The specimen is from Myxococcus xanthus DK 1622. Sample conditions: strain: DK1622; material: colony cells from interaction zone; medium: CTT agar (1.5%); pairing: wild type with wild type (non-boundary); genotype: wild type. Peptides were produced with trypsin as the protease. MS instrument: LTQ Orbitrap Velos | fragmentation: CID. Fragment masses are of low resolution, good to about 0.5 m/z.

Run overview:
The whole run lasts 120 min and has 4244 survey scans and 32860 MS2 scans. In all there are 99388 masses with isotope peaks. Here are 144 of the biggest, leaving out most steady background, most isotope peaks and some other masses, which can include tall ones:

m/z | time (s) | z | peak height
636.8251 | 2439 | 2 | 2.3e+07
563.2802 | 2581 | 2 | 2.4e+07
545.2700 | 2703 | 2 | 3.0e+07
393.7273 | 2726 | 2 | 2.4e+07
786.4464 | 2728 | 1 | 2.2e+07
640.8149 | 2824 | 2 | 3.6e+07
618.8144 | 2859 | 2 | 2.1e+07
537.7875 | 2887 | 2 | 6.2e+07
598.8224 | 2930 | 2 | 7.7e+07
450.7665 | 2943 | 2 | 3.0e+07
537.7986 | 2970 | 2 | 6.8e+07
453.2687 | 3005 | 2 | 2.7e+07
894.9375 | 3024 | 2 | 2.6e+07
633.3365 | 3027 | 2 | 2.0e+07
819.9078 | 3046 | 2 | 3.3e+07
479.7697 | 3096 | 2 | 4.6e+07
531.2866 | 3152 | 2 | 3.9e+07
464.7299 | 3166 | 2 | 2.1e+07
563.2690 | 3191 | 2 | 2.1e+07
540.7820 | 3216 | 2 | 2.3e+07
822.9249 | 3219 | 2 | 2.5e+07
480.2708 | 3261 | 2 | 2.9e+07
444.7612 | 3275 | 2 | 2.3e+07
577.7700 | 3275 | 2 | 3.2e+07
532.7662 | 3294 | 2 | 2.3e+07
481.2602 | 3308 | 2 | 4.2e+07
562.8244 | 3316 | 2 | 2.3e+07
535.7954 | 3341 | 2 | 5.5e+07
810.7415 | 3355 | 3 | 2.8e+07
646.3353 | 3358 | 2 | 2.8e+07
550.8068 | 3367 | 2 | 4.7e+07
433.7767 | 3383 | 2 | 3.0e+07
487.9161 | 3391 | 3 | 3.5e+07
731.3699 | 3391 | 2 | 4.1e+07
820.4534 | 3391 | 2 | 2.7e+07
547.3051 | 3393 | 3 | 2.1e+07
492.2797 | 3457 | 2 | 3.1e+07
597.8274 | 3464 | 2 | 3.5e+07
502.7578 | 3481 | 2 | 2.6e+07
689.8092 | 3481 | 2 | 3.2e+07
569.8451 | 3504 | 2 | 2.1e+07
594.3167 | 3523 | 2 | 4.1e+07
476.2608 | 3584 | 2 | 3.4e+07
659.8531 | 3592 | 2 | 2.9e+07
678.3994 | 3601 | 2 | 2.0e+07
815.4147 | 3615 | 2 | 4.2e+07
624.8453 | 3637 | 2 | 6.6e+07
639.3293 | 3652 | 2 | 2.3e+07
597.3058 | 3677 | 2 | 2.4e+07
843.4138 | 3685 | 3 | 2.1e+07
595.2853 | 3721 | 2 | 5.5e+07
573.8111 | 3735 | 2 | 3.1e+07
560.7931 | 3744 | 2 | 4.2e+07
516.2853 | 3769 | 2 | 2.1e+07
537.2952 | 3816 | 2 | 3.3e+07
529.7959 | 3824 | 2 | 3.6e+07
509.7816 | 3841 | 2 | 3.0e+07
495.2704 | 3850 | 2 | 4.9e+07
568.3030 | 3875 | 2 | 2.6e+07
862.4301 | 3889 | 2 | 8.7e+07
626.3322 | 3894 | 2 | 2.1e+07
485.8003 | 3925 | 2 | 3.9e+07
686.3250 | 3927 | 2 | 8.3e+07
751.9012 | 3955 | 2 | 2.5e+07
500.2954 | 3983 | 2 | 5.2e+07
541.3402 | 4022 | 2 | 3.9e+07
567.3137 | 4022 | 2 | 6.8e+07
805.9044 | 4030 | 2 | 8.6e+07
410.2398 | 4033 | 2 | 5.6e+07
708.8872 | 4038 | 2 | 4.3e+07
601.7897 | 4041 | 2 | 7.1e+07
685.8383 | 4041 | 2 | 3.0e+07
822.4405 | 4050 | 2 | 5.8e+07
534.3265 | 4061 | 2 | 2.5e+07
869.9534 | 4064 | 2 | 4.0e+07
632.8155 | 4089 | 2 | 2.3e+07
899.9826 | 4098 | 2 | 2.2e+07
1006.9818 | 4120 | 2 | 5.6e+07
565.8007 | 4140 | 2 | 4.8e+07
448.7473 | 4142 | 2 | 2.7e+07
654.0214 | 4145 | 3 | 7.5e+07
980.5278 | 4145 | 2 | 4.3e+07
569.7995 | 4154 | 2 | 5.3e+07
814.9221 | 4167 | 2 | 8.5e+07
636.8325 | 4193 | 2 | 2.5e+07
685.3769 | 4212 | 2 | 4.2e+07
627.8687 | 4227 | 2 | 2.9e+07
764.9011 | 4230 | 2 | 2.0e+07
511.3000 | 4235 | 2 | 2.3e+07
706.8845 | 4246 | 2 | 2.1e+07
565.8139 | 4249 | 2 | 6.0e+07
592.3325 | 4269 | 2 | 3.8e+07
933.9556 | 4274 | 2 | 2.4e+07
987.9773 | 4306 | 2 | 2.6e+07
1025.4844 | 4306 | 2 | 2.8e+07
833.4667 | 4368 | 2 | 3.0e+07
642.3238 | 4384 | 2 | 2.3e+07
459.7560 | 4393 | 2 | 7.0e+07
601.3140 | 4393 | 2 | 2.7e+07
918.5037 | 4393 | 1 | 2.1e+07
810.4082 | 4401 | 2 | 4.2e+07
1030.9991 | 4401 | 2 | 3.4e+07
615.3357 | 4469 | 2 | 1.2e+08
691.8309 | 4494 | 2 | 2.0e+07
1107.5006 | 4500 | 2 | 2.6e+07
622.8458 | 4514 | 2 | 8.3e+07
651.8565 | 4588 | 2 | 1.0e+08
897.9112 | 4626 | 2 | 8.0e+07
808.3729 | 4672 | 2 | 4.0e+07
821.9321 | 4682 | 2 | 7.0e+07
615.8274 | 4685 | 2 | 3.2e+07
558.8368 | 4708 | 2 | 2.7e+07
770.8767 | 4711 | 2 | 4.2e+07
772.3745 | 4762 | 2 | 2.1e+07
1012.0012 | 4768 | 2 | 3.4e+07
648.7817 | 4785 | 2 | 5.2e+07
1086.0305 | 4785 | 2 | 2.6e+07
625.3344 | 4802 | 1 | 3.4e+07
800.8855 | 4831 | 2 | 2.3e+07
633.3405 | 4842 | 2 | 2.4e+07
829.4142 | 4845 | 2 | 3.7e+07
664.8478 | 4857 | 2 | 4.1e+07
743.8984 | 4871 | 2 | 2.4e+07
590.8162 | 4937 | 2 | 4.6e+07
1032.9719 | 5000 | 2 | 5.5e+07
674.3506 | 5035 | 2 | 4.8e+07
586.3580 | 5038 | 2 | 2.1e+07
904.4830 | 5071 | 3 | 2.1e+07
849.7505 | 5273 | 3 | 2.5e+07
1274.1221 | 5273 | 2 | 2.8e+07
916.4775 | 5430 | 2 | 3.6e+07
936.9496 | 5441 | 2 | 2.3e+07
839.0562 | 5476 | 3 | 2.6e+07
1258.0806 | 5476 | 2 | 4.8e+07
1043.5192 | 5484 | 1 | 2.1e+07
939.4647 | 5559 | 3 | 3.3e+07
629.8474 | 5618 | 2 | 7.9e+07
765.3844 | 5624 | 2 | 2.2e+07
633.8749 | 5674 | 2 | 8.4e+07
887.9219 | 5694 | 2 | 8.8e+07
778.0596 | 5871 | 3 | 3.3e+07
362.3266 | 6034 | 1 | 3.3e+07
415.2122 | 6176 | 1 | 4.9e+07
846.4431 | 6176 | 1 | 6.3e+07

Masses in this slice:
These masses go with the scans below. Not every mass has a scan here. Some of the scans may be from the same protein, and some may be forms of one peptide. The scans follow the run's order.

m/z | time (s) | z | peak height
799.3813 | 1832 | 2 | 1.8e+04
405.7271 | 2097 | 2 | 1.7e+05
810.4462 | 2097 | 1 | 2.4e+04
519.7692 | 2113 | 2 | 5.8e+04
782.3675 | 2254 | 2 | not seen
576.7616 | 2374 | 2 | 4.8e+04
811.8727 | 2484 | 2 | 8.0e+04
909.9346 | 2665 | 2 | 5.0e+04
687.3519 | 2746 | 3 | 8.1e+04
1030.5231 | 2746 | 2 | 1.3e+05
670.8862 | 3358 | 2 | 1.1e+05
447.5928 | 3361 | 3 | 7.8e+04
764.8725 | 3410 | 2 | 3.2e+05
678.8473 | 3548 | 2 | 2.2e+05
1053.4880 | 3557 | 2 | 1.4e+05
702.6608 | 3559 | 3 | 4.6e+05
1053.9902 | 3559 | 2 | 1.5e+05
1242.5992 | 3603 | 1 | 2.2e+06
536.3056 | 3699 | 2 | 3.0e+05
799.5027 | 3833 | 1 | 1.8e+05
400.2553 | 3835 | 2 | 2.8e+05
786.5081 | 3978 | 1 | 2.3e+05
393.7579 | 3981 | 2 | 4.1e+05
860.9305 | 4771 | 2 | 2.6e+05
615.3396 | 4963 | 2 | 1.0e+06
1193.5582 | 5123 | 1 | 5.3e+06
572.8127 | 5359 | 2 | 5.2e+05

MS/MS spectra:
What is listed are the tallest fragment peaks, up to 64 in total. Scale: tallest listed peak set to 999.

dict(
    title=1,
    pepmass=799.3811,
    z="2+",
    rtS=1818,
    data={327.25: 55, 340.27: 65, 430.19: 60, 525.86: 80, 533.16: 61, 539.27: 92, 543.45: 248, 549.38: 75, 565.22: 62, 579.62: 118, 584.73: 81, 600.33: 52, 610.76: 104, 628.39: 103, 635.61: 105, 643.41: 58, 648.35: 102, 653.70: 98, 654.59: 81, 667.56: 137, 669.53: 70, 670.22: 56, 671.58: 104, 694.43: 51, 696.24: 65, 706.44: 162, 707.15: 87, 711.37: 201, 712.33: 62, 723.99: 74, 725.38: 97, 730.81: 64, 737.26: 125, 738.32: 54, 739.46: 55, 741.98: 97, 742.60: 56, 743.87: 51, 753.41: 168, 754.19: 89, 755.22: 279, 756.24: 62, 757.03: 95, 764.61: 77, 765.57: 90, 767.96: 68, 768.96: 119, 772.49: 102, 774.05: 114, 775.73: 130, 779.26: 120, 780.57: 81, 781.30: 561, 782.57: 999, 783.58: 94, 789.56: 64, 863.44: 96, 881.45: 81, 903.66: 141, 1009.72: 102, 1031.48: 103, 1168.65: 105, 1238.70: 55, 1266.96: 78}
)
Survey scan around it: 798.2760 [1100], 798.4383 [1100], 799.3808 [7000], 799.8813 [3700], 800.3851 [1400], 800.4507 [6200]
Best candidate: ADTAAHQSVQQEANK [99%]
Fragment ions: [(430.19, "b5"), (549.38, "b6-H2O"), (706.44, "y13++"), (765.57, "b8-NH3"), (782.57, "b8"), (783.58, "b8 13C"), (863.44, "b9-H2O"), (881.45, "b9"), (903.66, "y8"), (1009.72, "b10"), (1031.48, "y9"), (1168.65, "y10"), (1238.70, "a12"), (1266.96, "b12")]

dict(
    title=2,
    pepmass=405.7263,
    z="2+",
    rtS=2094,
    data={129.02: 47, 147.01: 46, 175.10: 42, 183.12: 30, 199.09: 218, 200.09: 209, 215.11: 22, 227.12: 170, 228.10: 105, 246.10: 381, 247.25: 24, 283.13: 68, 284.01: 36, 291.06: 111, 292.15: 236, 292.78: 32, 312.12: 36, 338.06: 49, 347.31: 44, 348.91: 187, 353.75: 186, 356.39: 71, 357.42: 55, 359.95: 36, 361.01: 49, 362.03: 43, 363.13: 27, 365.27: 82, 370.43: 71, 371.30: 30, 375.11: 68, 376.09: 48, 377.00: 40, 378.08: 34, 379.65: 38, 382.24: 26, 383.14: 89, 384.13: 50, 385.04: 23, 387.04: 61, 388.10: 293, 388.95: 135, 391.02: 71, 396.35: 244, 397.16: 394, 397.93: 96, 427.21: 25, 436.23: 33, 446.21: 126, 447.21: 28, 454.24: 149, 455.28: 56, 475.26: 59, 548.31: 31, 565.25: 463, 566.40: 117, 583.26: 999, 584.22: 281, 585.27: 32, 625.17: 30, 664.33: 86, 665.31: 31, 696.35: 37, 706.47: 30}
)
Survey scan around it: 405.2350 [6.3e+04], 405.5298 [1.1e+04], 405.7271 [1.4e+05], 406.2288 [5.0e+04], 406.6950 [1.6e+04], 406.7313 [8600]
Best candidate: NLHAEVK [99%]
Fragment ions: [(147.01, "y1"), (246.10, "y2"), (292.15, "y5++"), (348.91, "y6++"), (365.27, "b3"), (375.11, "y3"), (397.16, "precursor-H2O++"), (436.23, "b4"), (446.21, "y4"), (447.21, "y4 13C"), (548.31, "b5-NH3"), (565.25, "b5"), (566.40, "b5 13C"), (583.26, "y5"), (584.22, "y5 13C"), (664.33, "b6"), (665.31, "b6 13C"), (696.35, "y6")]

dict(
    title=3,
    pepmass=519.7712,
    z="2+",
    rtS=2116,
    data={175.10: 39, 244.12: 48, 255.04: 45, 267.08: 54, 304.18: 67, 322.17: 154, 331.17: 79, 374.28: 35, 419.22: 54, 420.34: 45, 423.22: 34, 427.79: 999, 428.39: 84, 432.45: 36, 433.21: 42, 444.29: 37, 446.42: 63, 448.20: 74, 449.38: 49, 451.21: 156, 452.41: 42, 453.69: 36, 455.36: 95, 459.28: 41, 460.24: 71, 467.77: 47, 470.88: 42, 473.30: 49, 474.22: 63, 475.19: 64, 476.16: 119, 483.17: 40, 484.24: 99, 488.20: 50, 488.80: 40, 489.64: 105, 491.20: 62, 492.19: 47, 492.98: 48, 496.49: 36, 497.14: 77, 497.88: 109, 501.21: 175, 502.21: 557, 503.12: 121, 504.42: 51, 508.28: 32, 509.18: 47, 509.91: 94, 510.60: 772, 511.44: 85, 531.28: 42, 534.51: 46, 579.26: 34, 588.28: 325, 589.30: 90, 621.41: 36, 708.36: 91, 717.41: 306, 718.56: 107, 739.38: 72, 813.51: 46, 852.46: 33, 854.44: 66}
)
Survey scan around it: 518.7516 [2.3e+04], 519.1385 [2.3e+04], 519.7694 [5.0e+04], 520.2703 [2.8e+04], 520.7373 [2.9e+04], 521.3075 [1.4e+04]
Best candidate: ALHEGAEVGR [99%]
Fragment ions: [(175.10, "y1"), (304.18, "b3-H2O"), (322.17, "b3"), (331.17, "y3"), (423.22, "a4"), (427.79, "y8++"), (433.21, "b4-H2O"), (451.21, "b4"), (452.41, "b4 13C"), (460.24, "y4"), (484.24, "y9++"), (508.28, "b5"), (510.60, "precursor-H2O++"), (531.28, "y5"), (579.26, "b6"), (588.28, "y6"), (589.30, "y6 13C"), (708.36, "b7"), (717.41, "y7"), (718.56, "y7 13C"), (854.44, "y8")]

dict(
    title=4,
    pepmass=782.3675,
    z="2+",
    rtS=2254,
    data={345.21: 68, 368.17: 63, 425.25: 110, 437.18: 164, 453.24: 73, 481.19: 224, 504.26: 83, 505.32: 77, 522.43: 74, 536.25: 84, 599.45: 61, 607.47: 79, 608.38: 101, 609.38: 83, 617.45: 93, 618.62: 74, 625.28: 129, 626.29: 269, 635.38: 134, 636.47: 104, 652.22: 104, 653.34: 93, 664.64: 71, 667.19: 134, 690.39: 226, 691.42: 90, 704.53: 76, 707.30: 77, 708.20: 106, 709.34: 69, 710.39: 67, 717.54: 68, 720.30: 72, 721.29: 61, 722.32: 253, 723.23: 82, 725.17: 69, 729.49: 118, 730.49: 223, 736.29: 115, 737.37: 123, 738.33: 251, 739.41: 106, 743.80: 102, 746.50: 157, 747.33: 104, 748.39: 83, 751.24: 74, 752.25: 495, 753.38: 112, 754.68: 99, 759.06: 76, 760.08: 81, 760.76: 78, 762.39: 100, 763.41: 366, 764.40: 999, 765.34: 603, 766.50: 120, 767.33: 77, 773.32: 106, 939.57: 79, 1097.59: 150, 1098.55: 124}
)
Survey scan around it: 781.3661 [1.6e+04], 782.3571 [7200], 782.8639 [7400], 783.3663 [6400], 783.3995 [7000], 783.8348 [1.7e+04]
Best candidate: AEEHGTQADAEIHR [90%]
Fragment ions: [(425.25, "y3"), (608.38, "y5-NH3"), (625.28, "b6 or y5"), (736.29, "b7-NH3"), (773.32, "precursor-H2O++"), (939.57, "y8"), (1097.59, "y10"), (1098.55, "y10 13C")]

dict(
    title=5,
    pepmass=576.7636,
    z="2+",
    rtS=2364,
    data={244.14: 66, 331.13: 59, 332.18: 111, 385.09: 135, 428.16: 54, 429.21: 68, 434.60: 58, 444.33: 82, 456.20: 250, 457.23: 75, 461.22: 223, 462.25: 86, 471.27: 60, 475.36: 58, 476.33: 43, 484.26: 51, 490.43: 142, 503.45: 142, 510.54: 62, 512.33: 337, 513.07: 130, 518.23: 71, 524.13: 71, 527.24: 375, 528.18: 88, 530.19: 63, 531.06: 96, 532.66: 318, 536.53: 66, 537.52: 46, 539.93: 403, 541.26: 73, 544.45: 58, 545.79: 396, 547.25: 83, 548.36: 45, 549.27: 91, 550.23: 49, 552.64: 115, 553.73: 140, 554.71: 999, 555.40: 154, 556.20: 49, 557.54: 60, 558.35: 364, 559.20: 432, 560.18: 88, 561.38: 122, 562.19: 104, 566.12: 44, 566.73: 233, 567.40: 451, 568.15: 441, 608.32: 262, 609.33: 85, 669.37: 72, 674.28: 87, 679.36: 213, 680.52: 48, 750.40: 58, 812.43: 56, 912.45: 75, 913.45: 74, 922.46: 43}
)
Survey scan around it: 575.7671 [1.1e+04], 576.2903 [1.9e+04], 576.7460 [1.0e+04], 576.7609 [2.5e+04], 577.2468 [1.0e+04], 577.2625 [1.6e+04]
Best candidate: ETGDAAFEQGK [99%]
Fragment ions: [(332.18, "y3"), (385.09, "b4-H2O"), (456.20, "b5-H2O"), (457.23, "b5-H2O 13C"), (461.22, "y4"), (462.25, "y4 13C"), (512.33, "y10++"), (527.24, "b6-H2O"), (528.18, "b6-H2O 13C"), (567.40, "precursor-H2O++"), (608.32, "y5"), (609.33, "y5 13C"), (674.28, "b7-H2O"), (679.36, "y6"), (680.52, "y6 13C"), (750.40, "y7"), (922.46, "y9")]

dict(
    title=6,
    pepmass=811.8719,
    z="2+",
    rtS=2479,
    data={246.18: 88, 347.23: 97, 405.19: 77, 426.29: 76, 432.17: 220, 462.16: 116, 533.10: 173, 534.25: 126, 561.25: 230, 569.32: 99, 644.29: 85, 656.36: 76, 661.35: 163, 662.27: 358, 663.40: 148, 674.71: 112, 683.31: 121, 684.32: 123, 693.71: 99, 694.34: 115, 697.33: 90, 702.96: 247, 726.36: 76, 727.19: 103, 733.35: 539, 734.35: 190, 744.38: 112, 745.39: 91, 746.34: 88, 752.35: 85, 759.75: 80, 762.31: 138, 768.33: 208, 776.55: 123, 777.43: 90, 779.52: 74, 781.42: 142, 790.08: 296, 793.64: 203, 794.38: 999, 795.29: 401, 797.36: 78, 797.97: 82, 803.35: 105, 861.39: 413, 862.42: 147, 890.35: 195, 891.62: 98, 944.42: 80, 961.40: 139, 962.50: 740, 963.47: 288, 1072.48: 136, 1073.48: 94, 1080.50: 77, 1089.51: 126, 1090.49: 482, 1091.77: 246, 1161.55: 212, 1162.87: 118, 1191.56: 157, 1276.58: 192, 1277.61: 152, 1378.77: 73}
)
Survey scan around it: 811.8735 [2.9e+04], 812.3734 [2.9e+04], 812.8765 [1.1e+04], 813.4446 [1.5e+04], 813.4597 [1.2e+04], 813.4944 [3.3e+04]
Best candidate: FAQDAQTQATEADAR [99%]
Fragment ions: [(246.18, "y2"), (347.23, "b3"), (432.17, "y4"), (462.16, "b4"), (533.10, "b5"), (561.25, "y5"), (644.29, "b6-NH3 or y6-H2O"), (661.35, "b6"), (662.27, "y6"), (663.40, "y6 13C"), (702.96, "y13++"), (733.35, "y7"), (734.35, "y7 13C"), (744.38, "b7-H2O"), (762.31, "b7"), (861.39, "y8"), (862.42, "y8 13C"), (890.35, "b8"), (944.42, "b9-NH3 or y9-H2O"), (961.40, "b9"), (962.50, "y9"), (963.47, "y9 13C"), (1072.48, "y10-H2O"), (1090.49, "y10"), (1161.55, "y11"), (1191.56, "b11"), (1276.58, "y12"), (1277.61, "y12 13C")]

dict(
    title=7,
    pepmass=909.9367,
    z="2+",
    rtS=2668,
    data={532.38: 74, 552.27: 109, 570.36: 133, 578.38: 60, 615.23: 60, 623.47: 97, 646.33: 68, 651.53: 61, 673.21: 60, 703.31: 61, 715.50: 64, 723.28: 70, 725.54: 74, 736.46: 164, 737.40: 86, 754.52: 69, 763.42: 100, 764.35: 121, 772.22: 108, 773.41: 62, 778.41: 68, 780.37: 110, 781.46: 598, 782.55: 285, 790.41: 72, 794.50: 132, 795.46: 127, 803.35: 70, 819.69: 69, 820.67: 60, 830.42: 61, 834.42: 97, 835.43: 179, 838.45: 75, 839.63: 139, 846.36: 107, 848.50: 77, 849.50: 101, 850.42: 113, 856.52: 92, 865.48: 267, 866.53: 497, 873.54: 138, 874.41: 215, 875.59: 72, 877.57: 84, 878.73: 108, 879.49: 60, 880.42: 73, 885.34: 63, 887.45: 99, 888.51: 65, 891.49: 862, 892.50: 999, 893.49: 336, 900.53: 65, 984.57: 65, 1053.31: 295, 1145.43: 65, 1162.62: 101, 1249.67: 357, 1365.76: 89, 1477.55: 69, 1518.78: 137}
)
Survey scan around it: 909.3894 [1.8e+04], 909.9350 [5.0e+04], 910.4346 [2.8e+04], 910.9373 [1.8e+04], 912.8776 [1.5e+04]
Best candidate: NPESAAPPAPAQATSQPGQ [35%]
Fragment ions: [(552.27, "b6-H2O"), (570.36, "b6"), (736.46, "a8"), (764.35, "b8"), (835.43, "b9"), (887.45, "y9"), (888.51, "y9 13C"), (984.57, "y10"), (1249.67, "y13"), (1518.78, "b16")]

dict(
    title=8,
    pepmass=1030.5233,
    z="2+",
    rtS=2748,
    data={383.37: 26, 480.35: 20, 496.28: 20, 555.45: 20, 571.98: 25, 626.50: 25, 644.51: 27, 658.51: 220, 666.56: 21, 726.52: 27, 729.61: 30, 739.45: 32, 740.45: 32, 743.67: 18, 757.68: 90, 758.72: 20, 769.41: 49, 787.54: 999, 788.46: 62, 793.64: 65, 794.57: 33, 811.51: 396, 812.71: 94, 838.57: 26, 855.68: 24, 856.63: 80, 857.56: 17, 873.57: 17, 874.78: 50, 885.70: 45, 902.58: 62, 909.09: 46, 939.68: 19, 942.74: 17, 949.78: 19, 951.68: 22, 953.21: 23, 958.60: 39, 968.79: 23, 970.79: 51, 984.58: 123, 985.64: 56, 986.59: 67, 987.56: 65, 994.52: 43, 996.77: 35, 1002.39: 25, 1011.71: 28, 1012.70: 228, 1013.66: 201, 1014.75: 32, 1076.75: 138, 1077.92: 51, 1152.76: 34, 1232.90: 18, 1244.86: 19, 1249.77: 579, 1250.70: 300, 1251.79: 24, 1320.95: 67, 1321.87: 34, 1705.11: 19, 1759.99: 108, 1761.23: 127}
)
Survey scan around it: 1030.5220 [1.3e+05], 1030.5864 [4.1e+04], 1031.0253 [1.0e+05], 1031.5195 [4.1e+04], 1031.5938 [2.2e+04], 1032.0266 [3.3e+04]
Best candidate: LKNPESAAPPAPAQATSQPGQ [90%]
Fragment ions: [(740.45, "b7"), (793.64, "b8-H2O"), (811.51, "b8"), (812.71, "b8 13C"), (984.58, "y10"), (985.64, "y10 13C"), (1076.75, "b11"), (1077.92, "b11 13C"), (1152.76, "y12"), (1244.86, "b13"), (1249.77, "y13"), (1250.70, "y13 13C"), (1759.99, "b18")]

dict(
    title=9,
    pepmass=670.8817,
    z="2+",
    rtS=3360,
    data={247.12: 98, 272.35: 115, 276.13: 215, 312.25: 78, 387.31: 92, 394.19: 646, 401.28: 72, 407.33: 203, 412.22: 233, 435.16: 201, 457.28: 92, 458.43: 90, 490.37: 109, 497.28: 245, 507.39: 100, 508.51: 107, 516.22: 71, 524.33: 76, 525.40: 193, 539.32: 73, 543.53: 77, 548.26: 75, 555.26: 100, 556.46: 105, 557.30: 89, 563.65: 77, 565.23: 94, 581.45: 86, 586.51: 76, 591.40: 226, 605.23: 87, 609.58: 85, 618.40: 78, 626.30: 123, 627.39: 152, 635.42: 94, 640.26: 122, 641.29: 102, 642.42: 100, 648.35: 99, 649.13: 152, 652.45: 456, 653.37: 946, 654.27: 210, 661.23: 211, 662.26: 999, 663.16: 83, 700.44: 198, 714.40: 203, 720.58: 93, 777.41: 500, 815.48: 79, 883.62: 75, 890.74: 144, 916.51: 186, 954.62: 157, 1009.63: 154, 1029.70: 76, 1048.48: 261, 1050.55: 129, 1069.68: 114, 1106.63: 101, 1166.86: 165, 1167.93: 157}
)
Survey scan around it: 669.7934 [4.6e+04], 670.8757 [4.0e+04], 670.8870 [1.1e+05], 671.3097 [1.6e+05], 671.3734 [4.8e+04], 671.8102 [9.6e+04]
Best candidate: VLVLTTGAQGEPR [99%]
Fragment ions: [(272.35, "y2"), (312.25, "b3"), (401.28, "y3"), (407.33, "b4-H2O"), (508.51, "b5-H2O"), (586.51, "y5"), (609.58, "b6-H2O"), (627.39, "b6"), (662.26, "precursor-H2O++"), (714.40, "y7"), (815.48, "y8"), (883.62, "b9"), (916.51, "y9"), (1029.70, "y10"), (1069.68, "b11"), (1166.86, "b12")]

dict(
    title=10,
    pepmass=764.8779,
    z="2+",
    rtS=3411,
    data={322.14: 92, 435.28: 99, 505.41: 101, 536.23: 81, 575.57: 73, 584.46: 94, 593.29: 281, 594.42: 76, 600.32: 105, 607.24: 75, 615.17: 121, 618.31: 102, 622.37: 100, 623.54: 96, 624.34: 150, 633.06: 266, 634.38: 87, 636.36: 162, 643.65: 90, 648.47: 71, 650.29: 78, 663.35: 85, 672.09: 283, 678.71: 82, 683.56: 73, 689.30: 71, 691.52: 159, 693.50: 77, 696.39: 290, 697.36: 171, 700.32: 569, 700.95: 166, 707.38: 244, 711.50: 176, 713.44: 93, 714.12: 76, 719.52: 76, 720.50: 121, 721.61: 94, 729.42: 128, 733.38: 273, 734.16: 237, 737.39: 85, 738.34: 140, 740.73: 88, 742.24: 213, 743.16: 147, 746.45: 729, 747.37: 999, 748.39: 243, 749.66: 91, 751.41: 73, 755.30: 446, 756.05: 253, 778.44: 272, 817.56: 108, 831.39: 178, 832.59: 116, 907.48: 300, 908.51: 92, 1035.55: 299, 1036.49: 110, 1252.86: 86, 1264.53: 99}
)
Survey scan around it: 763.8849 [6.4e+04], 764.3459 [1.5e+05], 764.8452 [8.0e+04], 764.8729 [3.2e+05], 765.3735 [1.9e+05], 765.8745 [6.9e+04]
Best candidate: YTTQQEANGTLFR [99%]
Fragment ions: [(322.14, "y2"), (435.28, "y3"), (536.23, "y4"), (593.29, "y5"), (622.37, "b5"), (633.06, "y11++"), (683.56, "y12++"), (689.30, "y6-H2O"), (707.38, "y6"), (733.38, "b6-H2O"), (751.41, "b6"), (756.05, "precursor-H2O++"), (778.44, "y7"), (907.48, "y8"), (908.51, "y8 13C"), (1035.55, "y9"), (1036.49, "y9 13C"), (1264.53, "y11")]

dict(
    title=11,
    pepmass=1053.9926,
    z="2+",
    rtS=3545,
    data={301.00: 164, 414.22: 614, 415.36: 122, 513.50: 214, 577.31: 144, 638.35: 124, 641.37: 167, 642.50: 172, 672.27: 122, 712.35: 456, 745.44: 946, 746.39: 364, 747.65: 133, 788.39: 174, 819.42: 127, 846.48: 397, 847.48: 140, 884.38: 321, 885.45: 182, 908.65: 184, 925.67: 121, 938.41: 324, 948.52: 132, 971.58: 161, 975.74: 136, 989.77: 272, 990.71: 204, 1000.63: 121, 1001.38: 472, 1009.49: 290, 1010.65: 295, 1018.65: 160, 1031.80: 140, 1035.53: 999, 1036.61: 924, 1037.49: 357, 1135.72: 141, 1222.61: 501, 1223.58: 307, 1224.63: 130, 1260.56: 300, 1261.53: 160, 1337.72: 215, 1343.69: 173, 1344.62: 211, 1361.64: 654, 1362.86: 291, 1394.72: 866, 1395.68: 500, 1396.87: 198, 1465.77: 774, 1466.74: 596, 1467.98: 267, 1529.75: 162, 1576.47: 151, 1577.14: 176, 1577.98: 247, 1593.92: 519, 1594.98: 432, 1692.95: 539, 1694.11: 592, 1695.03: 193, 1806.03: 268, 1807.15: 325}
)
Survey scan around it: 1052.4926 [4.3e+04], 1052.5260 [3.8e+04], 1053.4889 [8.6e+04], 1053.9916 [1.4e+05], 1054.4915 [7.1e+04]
Best candidate: YHIVQAGDSC[Carbamidomethyl]ETPAGTFPR at M+1 [99%]
Fragment ions: [(301.00, "b2"), (414.22, "b3"), (415.36, "b3 13C"), (513.50, "b4"), (577.31, "y5"), (641.37, "b5"), (712.35, "b6"), (745.44, "y7"), (746.39, "y7 13C"), (788.39, "y15-H2O++"), (846.48, "y8"), (847.48, "y8 13C"), (884.38, "b8"), (885.45, "b8 13C"), (971.58, "b9"), (975.74, "y9"), (1135.72, "y10"), (1222.61, "y11"), (1223.58, "y11 13C"), (1260.56, "b11"), (1261.53, "b11 13C"), (1337.72, "y12"), (1343.69, "b12-H2O"), (1344.62, "b12-NH3"), (1361.64, "b12"), (1394.72, "y13"), (1395.68, "y13 13C"), (1465.77, "y14"), (1466.74, "y14 13C"), (1529.75, "b14"), (1593.92, "y15"), (1594.98, "y15 13C"), (1692.95, "y16"), (1694.11, "y16 13C"), (1806.03, "y17"), (1807.15, "y17 13C")]

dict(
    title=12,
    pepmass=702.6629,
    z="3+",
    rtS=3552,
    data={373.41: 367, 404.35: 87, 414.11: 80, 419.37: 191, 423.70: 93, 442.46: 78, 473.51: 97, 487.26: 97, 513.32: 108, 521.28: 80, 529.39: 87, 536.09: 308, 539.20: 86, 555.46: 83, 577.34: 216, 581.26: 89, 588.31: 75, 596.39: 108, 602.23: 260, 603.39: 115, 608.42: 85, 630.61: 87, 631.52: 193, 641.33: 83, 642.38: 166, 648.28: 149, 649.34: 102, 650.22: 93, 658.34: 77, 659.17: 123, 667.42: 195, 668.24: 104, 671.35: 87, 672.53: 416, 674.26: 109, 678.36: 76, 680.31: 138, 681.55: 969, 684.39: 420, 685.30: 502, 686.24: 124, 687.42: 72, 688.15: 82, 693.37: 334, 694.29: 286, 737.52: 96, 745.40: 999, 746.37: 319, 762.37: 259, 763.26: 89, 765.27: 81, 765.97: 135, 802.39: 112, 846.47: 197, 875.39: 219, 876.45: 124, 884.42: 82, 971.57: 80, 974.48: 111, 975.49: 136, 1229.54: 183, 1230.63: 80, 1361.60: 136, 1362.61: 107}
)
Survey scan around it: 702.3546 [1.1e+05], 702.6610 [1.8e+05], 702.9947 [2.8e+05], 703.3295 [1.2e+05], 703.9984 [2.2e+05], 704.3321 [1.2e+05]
Best candidate: YHIVQAGDSC[Carbamidomethyl]ETPAGTFPR [99%]
Fragment ions: [(373.41, "y7++"), (414.11, "b3"), (419.37, "y3"), (423.70, "y8++"), (513.32, "b4"), (577.34, "y5"), (641.33, "b5"), (648.28, "y6"), (672.53, "b12-H2O++"), (681.55, "b12++"), (684.39, "a6"), (745.40, "y7"), (746.37, "y7 13C"), (765.27, "b14++"), (846.47, "y8"), (884.42, "b8"), (971.57, "b9"), (975.49, "y9"), (1361.60, "b12"), (1362.61, "b12 13C")]

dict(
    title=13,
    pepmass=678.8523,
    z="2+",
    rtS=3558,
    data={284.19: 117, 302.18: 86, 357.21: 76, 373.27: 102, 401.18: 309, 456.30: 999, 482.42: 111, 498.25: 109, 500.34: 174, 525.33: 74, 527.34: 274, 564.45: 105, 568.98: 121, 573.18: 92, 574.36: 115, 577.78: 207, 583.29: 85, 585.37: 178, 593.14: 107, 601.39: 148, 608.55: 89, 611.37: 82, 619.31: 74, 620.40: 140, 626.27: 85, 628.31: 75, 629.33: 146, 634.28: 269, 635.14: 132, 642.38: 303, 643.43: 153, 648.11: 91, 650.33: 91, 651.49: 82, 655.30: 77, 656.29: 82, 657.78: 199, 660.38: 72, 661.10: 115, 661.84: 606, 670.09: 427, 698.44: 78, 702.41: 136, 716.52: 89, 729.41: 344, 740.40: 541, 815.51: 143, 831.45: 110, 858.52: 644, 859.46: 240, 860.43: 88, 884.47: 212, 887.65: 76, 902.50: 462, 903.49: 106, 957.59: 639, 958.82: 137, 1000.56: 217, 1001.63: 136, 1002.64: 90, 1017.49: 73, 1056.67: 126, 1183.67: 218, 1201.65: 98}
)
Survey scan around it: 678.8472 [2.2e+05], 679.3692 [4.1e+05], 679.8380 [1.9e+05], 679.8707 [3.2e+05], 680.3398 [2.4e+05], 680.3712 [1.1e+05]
Best candidate: DGLAGQLQQAEAR [90%]
Fragment ions: [(525.33, "b6-NH3"), (574.36, "y5"), (655.30, "b7"), (670.09, "precursor-H2O++"), (702.41, "y6"), (815.51, "y7"), (1000.56, "y9"), (1001.63, "y9 13C")]

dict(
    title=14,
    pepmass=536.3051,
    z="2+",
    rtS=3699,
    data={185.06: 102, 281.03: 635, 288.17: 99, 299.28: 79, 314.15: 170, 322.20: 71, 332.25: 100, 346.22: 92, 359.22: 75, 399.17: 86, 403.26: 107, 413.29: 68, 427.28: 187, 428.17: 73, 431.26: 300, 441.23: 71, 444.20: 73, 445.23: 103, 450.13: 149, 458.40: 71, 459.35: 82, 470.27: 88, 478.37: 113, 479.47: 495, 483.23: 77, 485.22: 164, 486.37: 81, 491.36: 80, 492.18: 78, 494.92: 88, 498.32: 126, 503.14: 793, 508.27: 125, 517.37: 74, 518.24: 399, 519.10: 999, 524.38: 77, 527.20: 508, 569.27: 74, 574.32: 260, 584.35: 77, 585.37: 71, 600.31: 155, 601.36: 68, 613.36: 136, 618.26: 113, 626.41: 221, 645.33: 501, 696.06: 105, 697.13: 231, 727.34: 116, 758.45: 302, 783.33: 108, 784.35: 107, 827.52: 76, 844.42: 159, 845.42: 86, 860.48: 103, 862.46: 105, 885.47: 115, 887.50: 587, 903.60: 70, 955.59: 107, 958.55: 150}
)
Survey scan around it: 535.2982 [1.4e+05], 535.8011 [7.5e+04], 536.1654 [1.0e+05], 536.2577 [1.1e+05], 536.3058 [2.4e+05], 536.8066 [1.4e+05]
Best candidate: IAELADLGAAK [99%]
Fragment ions: [(185.06, "b2"), (314.15, "b3"), (346.22, "y4"), (427.28, "b4"), (428.17, "b4 13C"), (441.23, "y5-H2O"), (444.20, "y9++"), (459.35, "y5"), (470.27, "a5"), (498.32, "b5"), (527.20, "precursor-H2O++"), (574.32, "y6"), (613.36, "b6"), (645.33, "y7"), (758.45, "y8"), (783.33, "b8"), (887.50, "y9"), (958.55, "y10")]

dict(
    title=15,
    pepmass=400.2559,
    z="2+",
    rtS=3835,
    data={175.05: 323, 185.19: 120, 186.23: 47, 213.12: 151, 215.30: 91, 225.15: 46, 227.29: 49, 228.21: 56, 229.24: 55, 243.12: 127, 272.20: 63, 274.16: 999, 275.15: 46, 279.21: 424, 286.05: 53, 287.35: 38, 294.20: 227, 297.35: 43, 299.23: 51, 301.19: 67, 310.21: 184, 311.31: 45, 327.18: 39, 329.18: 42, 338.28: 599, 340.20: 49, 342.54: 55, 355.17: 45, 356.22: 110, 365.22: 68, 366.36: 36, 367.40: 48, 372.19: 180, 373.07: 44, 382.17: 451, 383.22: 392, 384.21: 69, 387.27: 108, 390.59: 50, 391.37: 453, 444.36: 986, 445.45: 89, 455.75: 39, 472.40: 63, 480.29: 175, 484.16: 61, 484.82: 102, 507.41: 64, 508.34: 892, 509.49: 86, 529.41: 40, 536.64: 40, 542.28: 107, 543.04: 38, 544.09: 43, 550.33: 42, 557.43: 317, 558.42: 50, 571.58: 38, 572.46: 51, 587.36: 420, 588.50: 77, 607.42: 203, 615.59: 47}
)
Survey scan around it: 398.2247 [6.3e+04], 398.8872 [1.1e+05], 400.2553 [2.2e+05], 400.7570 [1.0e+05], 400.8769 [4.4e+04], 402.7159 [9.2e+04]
Best candidate: ELIGLVR [98%]
Fragment ions: [(175.05, "y1"), (225.15, "b2-H2O"), (243.12, "b2"), (274.16, "y2"), (279.21, "y5++"), (338.28, "b3-H2O"), (356.22, "b3"), (387.27, "y3"), (391.37, "precursor-H2O++"), (444.36, "y4"), (445.45, "y4 13C"), (508.34, "b5-H2O"), (509.49, "b5-H2O 13C"), (557.43, "y5"), (558.42, "y5 13C"), (607.42, "b6-H2O")]

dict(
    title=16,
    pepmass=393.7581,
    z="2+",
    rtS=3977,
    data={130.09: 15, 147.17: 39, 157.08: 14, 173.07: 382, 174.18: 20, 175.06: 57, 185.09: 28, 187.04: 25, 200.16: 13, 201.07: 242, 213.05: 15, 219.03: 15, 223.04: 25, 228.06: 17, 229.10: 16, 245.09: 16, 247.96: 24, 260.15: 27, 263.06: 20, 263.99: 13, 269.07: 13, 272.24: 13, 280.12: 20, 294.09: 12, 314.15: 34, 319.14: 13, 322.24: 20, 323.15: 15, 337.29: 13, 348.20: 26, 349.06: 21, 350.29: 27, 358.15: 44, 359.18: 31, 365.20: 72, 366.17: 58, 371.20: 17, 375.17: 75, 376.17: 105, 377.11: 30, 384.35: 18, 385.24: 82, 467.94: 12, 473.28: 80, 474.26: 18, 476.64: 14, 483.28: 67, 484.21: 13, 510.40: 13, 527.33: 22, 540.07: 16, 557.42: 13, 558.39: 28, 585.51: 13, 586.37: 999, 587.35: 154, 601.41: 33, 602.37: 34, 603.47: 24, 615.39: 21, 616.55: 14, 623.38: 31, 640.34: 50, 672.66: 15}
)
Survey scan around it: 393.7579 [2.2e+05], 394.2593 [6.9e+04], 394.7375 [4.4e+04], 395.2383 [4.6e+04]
Best candidate: SLLNVIK [99%]
Fragment ions: [(147.17, "y1"), (173.07, "a2"), (201.07, "b2"), (260.15, "y2"), (314.15, "b3"), (359.18, "y3"), (473.28, "y4"), (474.26, "y4 13C"), (527.33, "b5"), (586.37, "y5"), (587.35, "y5 13C"), (623.38, "b6-NH3"), (640.34, "b6")]

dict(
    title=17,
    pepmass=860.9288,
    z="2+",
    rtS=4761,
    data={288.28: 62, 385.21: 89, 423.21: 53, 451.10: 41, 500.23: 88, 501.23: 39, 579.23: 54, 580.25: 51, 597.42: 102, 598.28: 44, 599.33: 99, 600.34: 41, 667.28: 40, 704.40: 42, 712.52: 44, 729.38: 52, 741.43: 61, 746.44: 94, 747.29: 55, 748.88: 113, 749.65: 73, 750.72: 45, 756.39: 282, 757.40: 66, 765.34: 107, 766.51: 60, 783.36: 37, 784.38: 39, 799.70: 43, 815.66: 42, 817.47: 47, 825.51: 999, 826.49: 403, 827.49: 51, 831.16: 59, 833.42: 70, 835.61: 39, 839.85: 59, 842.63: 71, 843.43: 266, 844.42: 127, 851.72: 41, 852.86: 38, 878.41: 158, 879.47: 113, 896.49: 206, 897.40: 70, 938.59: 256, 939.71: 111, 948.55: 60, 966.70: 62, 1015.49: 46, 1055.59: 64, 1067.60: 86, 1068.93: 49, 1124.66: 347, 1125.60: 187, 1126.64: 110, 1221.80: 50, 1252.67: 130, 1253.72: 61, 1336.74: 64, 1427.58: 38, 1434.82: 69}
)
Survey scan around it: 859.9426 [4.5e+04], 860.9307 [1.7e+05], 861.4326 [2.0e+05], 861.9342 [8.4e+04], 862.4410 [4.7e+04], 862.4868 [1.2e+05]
Best candidate: FGTYQGELPEVDLPR [99%]
Fragment ions: [(288.28, "b3-H2O"), (385.21, "y3"), (500.23, "y4"), (501.23, "y4 13C"), (579.23, "b5-H2O"), (597.42, "b5"), (598.28, "b5 13C"), (599.33, "y5"), (600.34, "y5 13C"), (765.34, "b7-H2O"), (766.51, "b7-H2O 13C"), (783.36, "b7"), (825.51, "y7"), (826.49, "y7 13C"), (878.41, "b8-H2O"), (896.49, "b8"), (897.40, "b8 13C"), (938.59, "y8"), (939.71, "y8 13C"), (1067.60, "y9"), (1124.66, "y10"), (1125.60, "y10 13C"), (1252.67, "y11"), (1253.72, "y11 13C"), (1336.74, "b12")]

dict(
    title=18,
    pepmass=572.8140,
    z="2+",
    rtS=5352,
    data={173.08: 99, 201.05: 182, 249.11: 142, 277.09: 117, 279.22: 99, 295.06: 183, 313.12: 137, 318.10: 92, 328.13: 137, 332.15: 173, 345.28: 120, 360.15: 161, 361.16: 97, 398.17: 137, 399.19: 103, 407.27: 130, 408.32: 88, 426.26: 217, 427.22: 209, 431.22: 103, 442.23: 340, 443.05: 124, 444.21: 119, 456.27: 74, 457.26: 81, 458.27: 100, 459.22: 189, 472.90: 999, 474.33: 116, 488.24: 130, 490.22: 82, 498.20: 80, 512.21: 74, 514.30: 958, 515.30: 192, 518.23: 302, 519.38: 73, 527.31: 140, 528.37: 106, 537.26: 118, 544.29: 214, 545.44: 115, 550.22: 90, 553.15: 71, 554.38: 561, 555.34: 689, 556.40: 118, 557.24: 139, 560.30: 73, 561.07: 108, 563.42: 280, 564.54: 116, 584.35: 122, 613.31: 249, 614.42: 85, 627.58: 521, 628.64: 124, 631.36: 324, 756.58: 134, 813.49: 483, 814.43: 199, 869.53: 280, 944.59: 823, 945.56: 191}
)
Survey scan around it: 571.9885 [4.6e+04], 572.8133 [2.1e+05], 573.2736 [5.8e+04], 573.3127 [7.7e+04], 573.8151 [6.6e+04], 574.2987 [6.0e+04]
Best candidate: TVMWLPELR [99%]
Fragment ions: [(173.08, "a2"), (201.05, "b2"), (332.15, "b3"), (407.27, "y6++"), (472.90, "y7++"), (514.30, "y4"), (515.30, "y4 13C"), (518.23, "b4"), (519.38, "b4 13C"), (613.31, "b5-H2O"), (614.42, "b5-H2O 13C"), (627.58, "y5"), (628.64, "y5 13C"), (631.36, "b5"), (813.49, "y6"), (814.43, "y6 13C"), (944.59, "y7"), (945.56, "y7 13C")]

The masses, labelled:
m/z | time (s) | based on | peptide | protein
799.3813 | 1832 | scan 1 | ADTAAHQSVQQEANK | Uncharacterized protein (Q1D570)
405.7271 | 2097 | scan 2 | NLHAEVK | Uncharacterized protein (Q1D570)
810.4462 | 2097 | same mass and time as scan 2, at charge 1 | NLHAEVK | Uncharacterized protein (Q1D570)
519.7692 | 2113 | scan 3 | ALHEGAEVGR | Lipoprotein (Q1D991)
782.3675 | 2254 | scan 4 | AEEHGTQADAEIHR | aglZ
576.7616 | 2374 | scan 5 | ETGDAAFEQGK | Uncharacterized protein (Q1D570)
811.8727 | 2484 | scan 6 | FAQDAQTQATEADAR | aglZ
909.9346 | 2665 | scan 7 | NPESAAPPAPAQATSQPGQ (only a guess) | Uncharacterized protein (Q1D570), if the peptide is right
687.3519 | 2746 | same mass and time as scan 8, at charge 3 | LKNPESAAPPAPAQATSQPGQ | Uncharacterized protein (Q1D570)
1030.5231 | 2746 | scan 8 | LKNPESAAPPAPAQATSQPGQ | Uncharacterized protein (Q1D570)
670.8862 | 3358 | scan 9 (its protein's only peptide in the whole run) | VLVLTTGAQGEPR | rnj (rests on one peptide)
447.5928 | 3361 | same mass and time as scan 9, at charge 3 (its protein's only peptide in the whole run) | VLVLTTGAQGEPR | rnj (rests on one peptide)
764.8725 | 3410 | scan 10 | YTTQQEANGTLFR | Lipoprotein (Q1D991)
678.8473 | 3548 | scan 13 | DGLAGQLQQAEAR | aglZ
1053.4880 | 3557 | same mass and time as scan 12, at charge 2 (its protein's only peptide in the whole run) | YHIVQAGDSC[Carbamidomethyl]ETPAGTFPR | Lipoprotein (Q1D4U5) (rests on one peptide)
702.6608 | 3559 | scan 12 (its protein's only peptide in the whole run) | YHIVQAGDSC[Carbamidomethyl]ETPAGTFPR | Lipoprotein (Q1D4U5) (rests on one peptide)
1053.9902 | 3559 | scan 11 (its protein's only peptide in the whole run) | YHIVQAGDSC[Carbamidomethyl]ETPAGTFPR at M+1 | Lipoprotein (Q1D4U5) (rests on one peptide)
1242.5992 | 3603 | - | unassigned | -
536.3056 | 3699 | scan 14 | IAELADLGAAK | aglZ
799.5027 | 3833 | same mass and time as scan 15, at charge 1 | ELIGLVR | gyrA
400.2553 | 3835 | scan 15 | ELIGLVR | gyrA
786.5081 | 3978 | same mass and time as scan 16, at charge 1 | SLLNVIK | gyrA
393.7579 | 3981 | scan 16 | SLLNVIK | gyrA
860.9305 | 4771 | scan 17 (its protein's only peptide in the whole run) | FGTYQGELPEVDLPR | DUF2804 domain-containing protein (Q1CXD1) (rests on one peptide)
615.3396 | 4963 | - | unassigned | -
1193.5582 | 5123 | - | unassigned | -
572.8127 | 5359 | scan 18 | TVMWLPELR | Lipoprotein (Q1D991)

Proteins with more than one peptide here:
- Scans 1, 2, 5 and 8: 4 peptides of Uncharacterized protein (MXAN_4024, Q1D570). These scans cover residues 51-57, 123-137, 183-193 and 308-328 of its 328 residues. Scan 7 may belong here too.
- Scans 3, 10 and 18: 3 peptides of Lipoprotein (MXAN_2563, Q1D991). These scans cover residues 90-99, 119-127 and 473-485 of its 610 residues.
- Scans 4, 6, 13 and 14: 4 peptides of Adventurous-gliding motility protein Z (aglZ, Q1D823). These scans cover residues 435-448, 828-838, 1108-1120 and 1156-1170 of its 1395 residues.
- Scans 15 and 16: 2 peptides of DNA gyrase subunit A (gyrA, Q1DE91). These scans cover residues 508-514 and 528-534 of its 942 residues.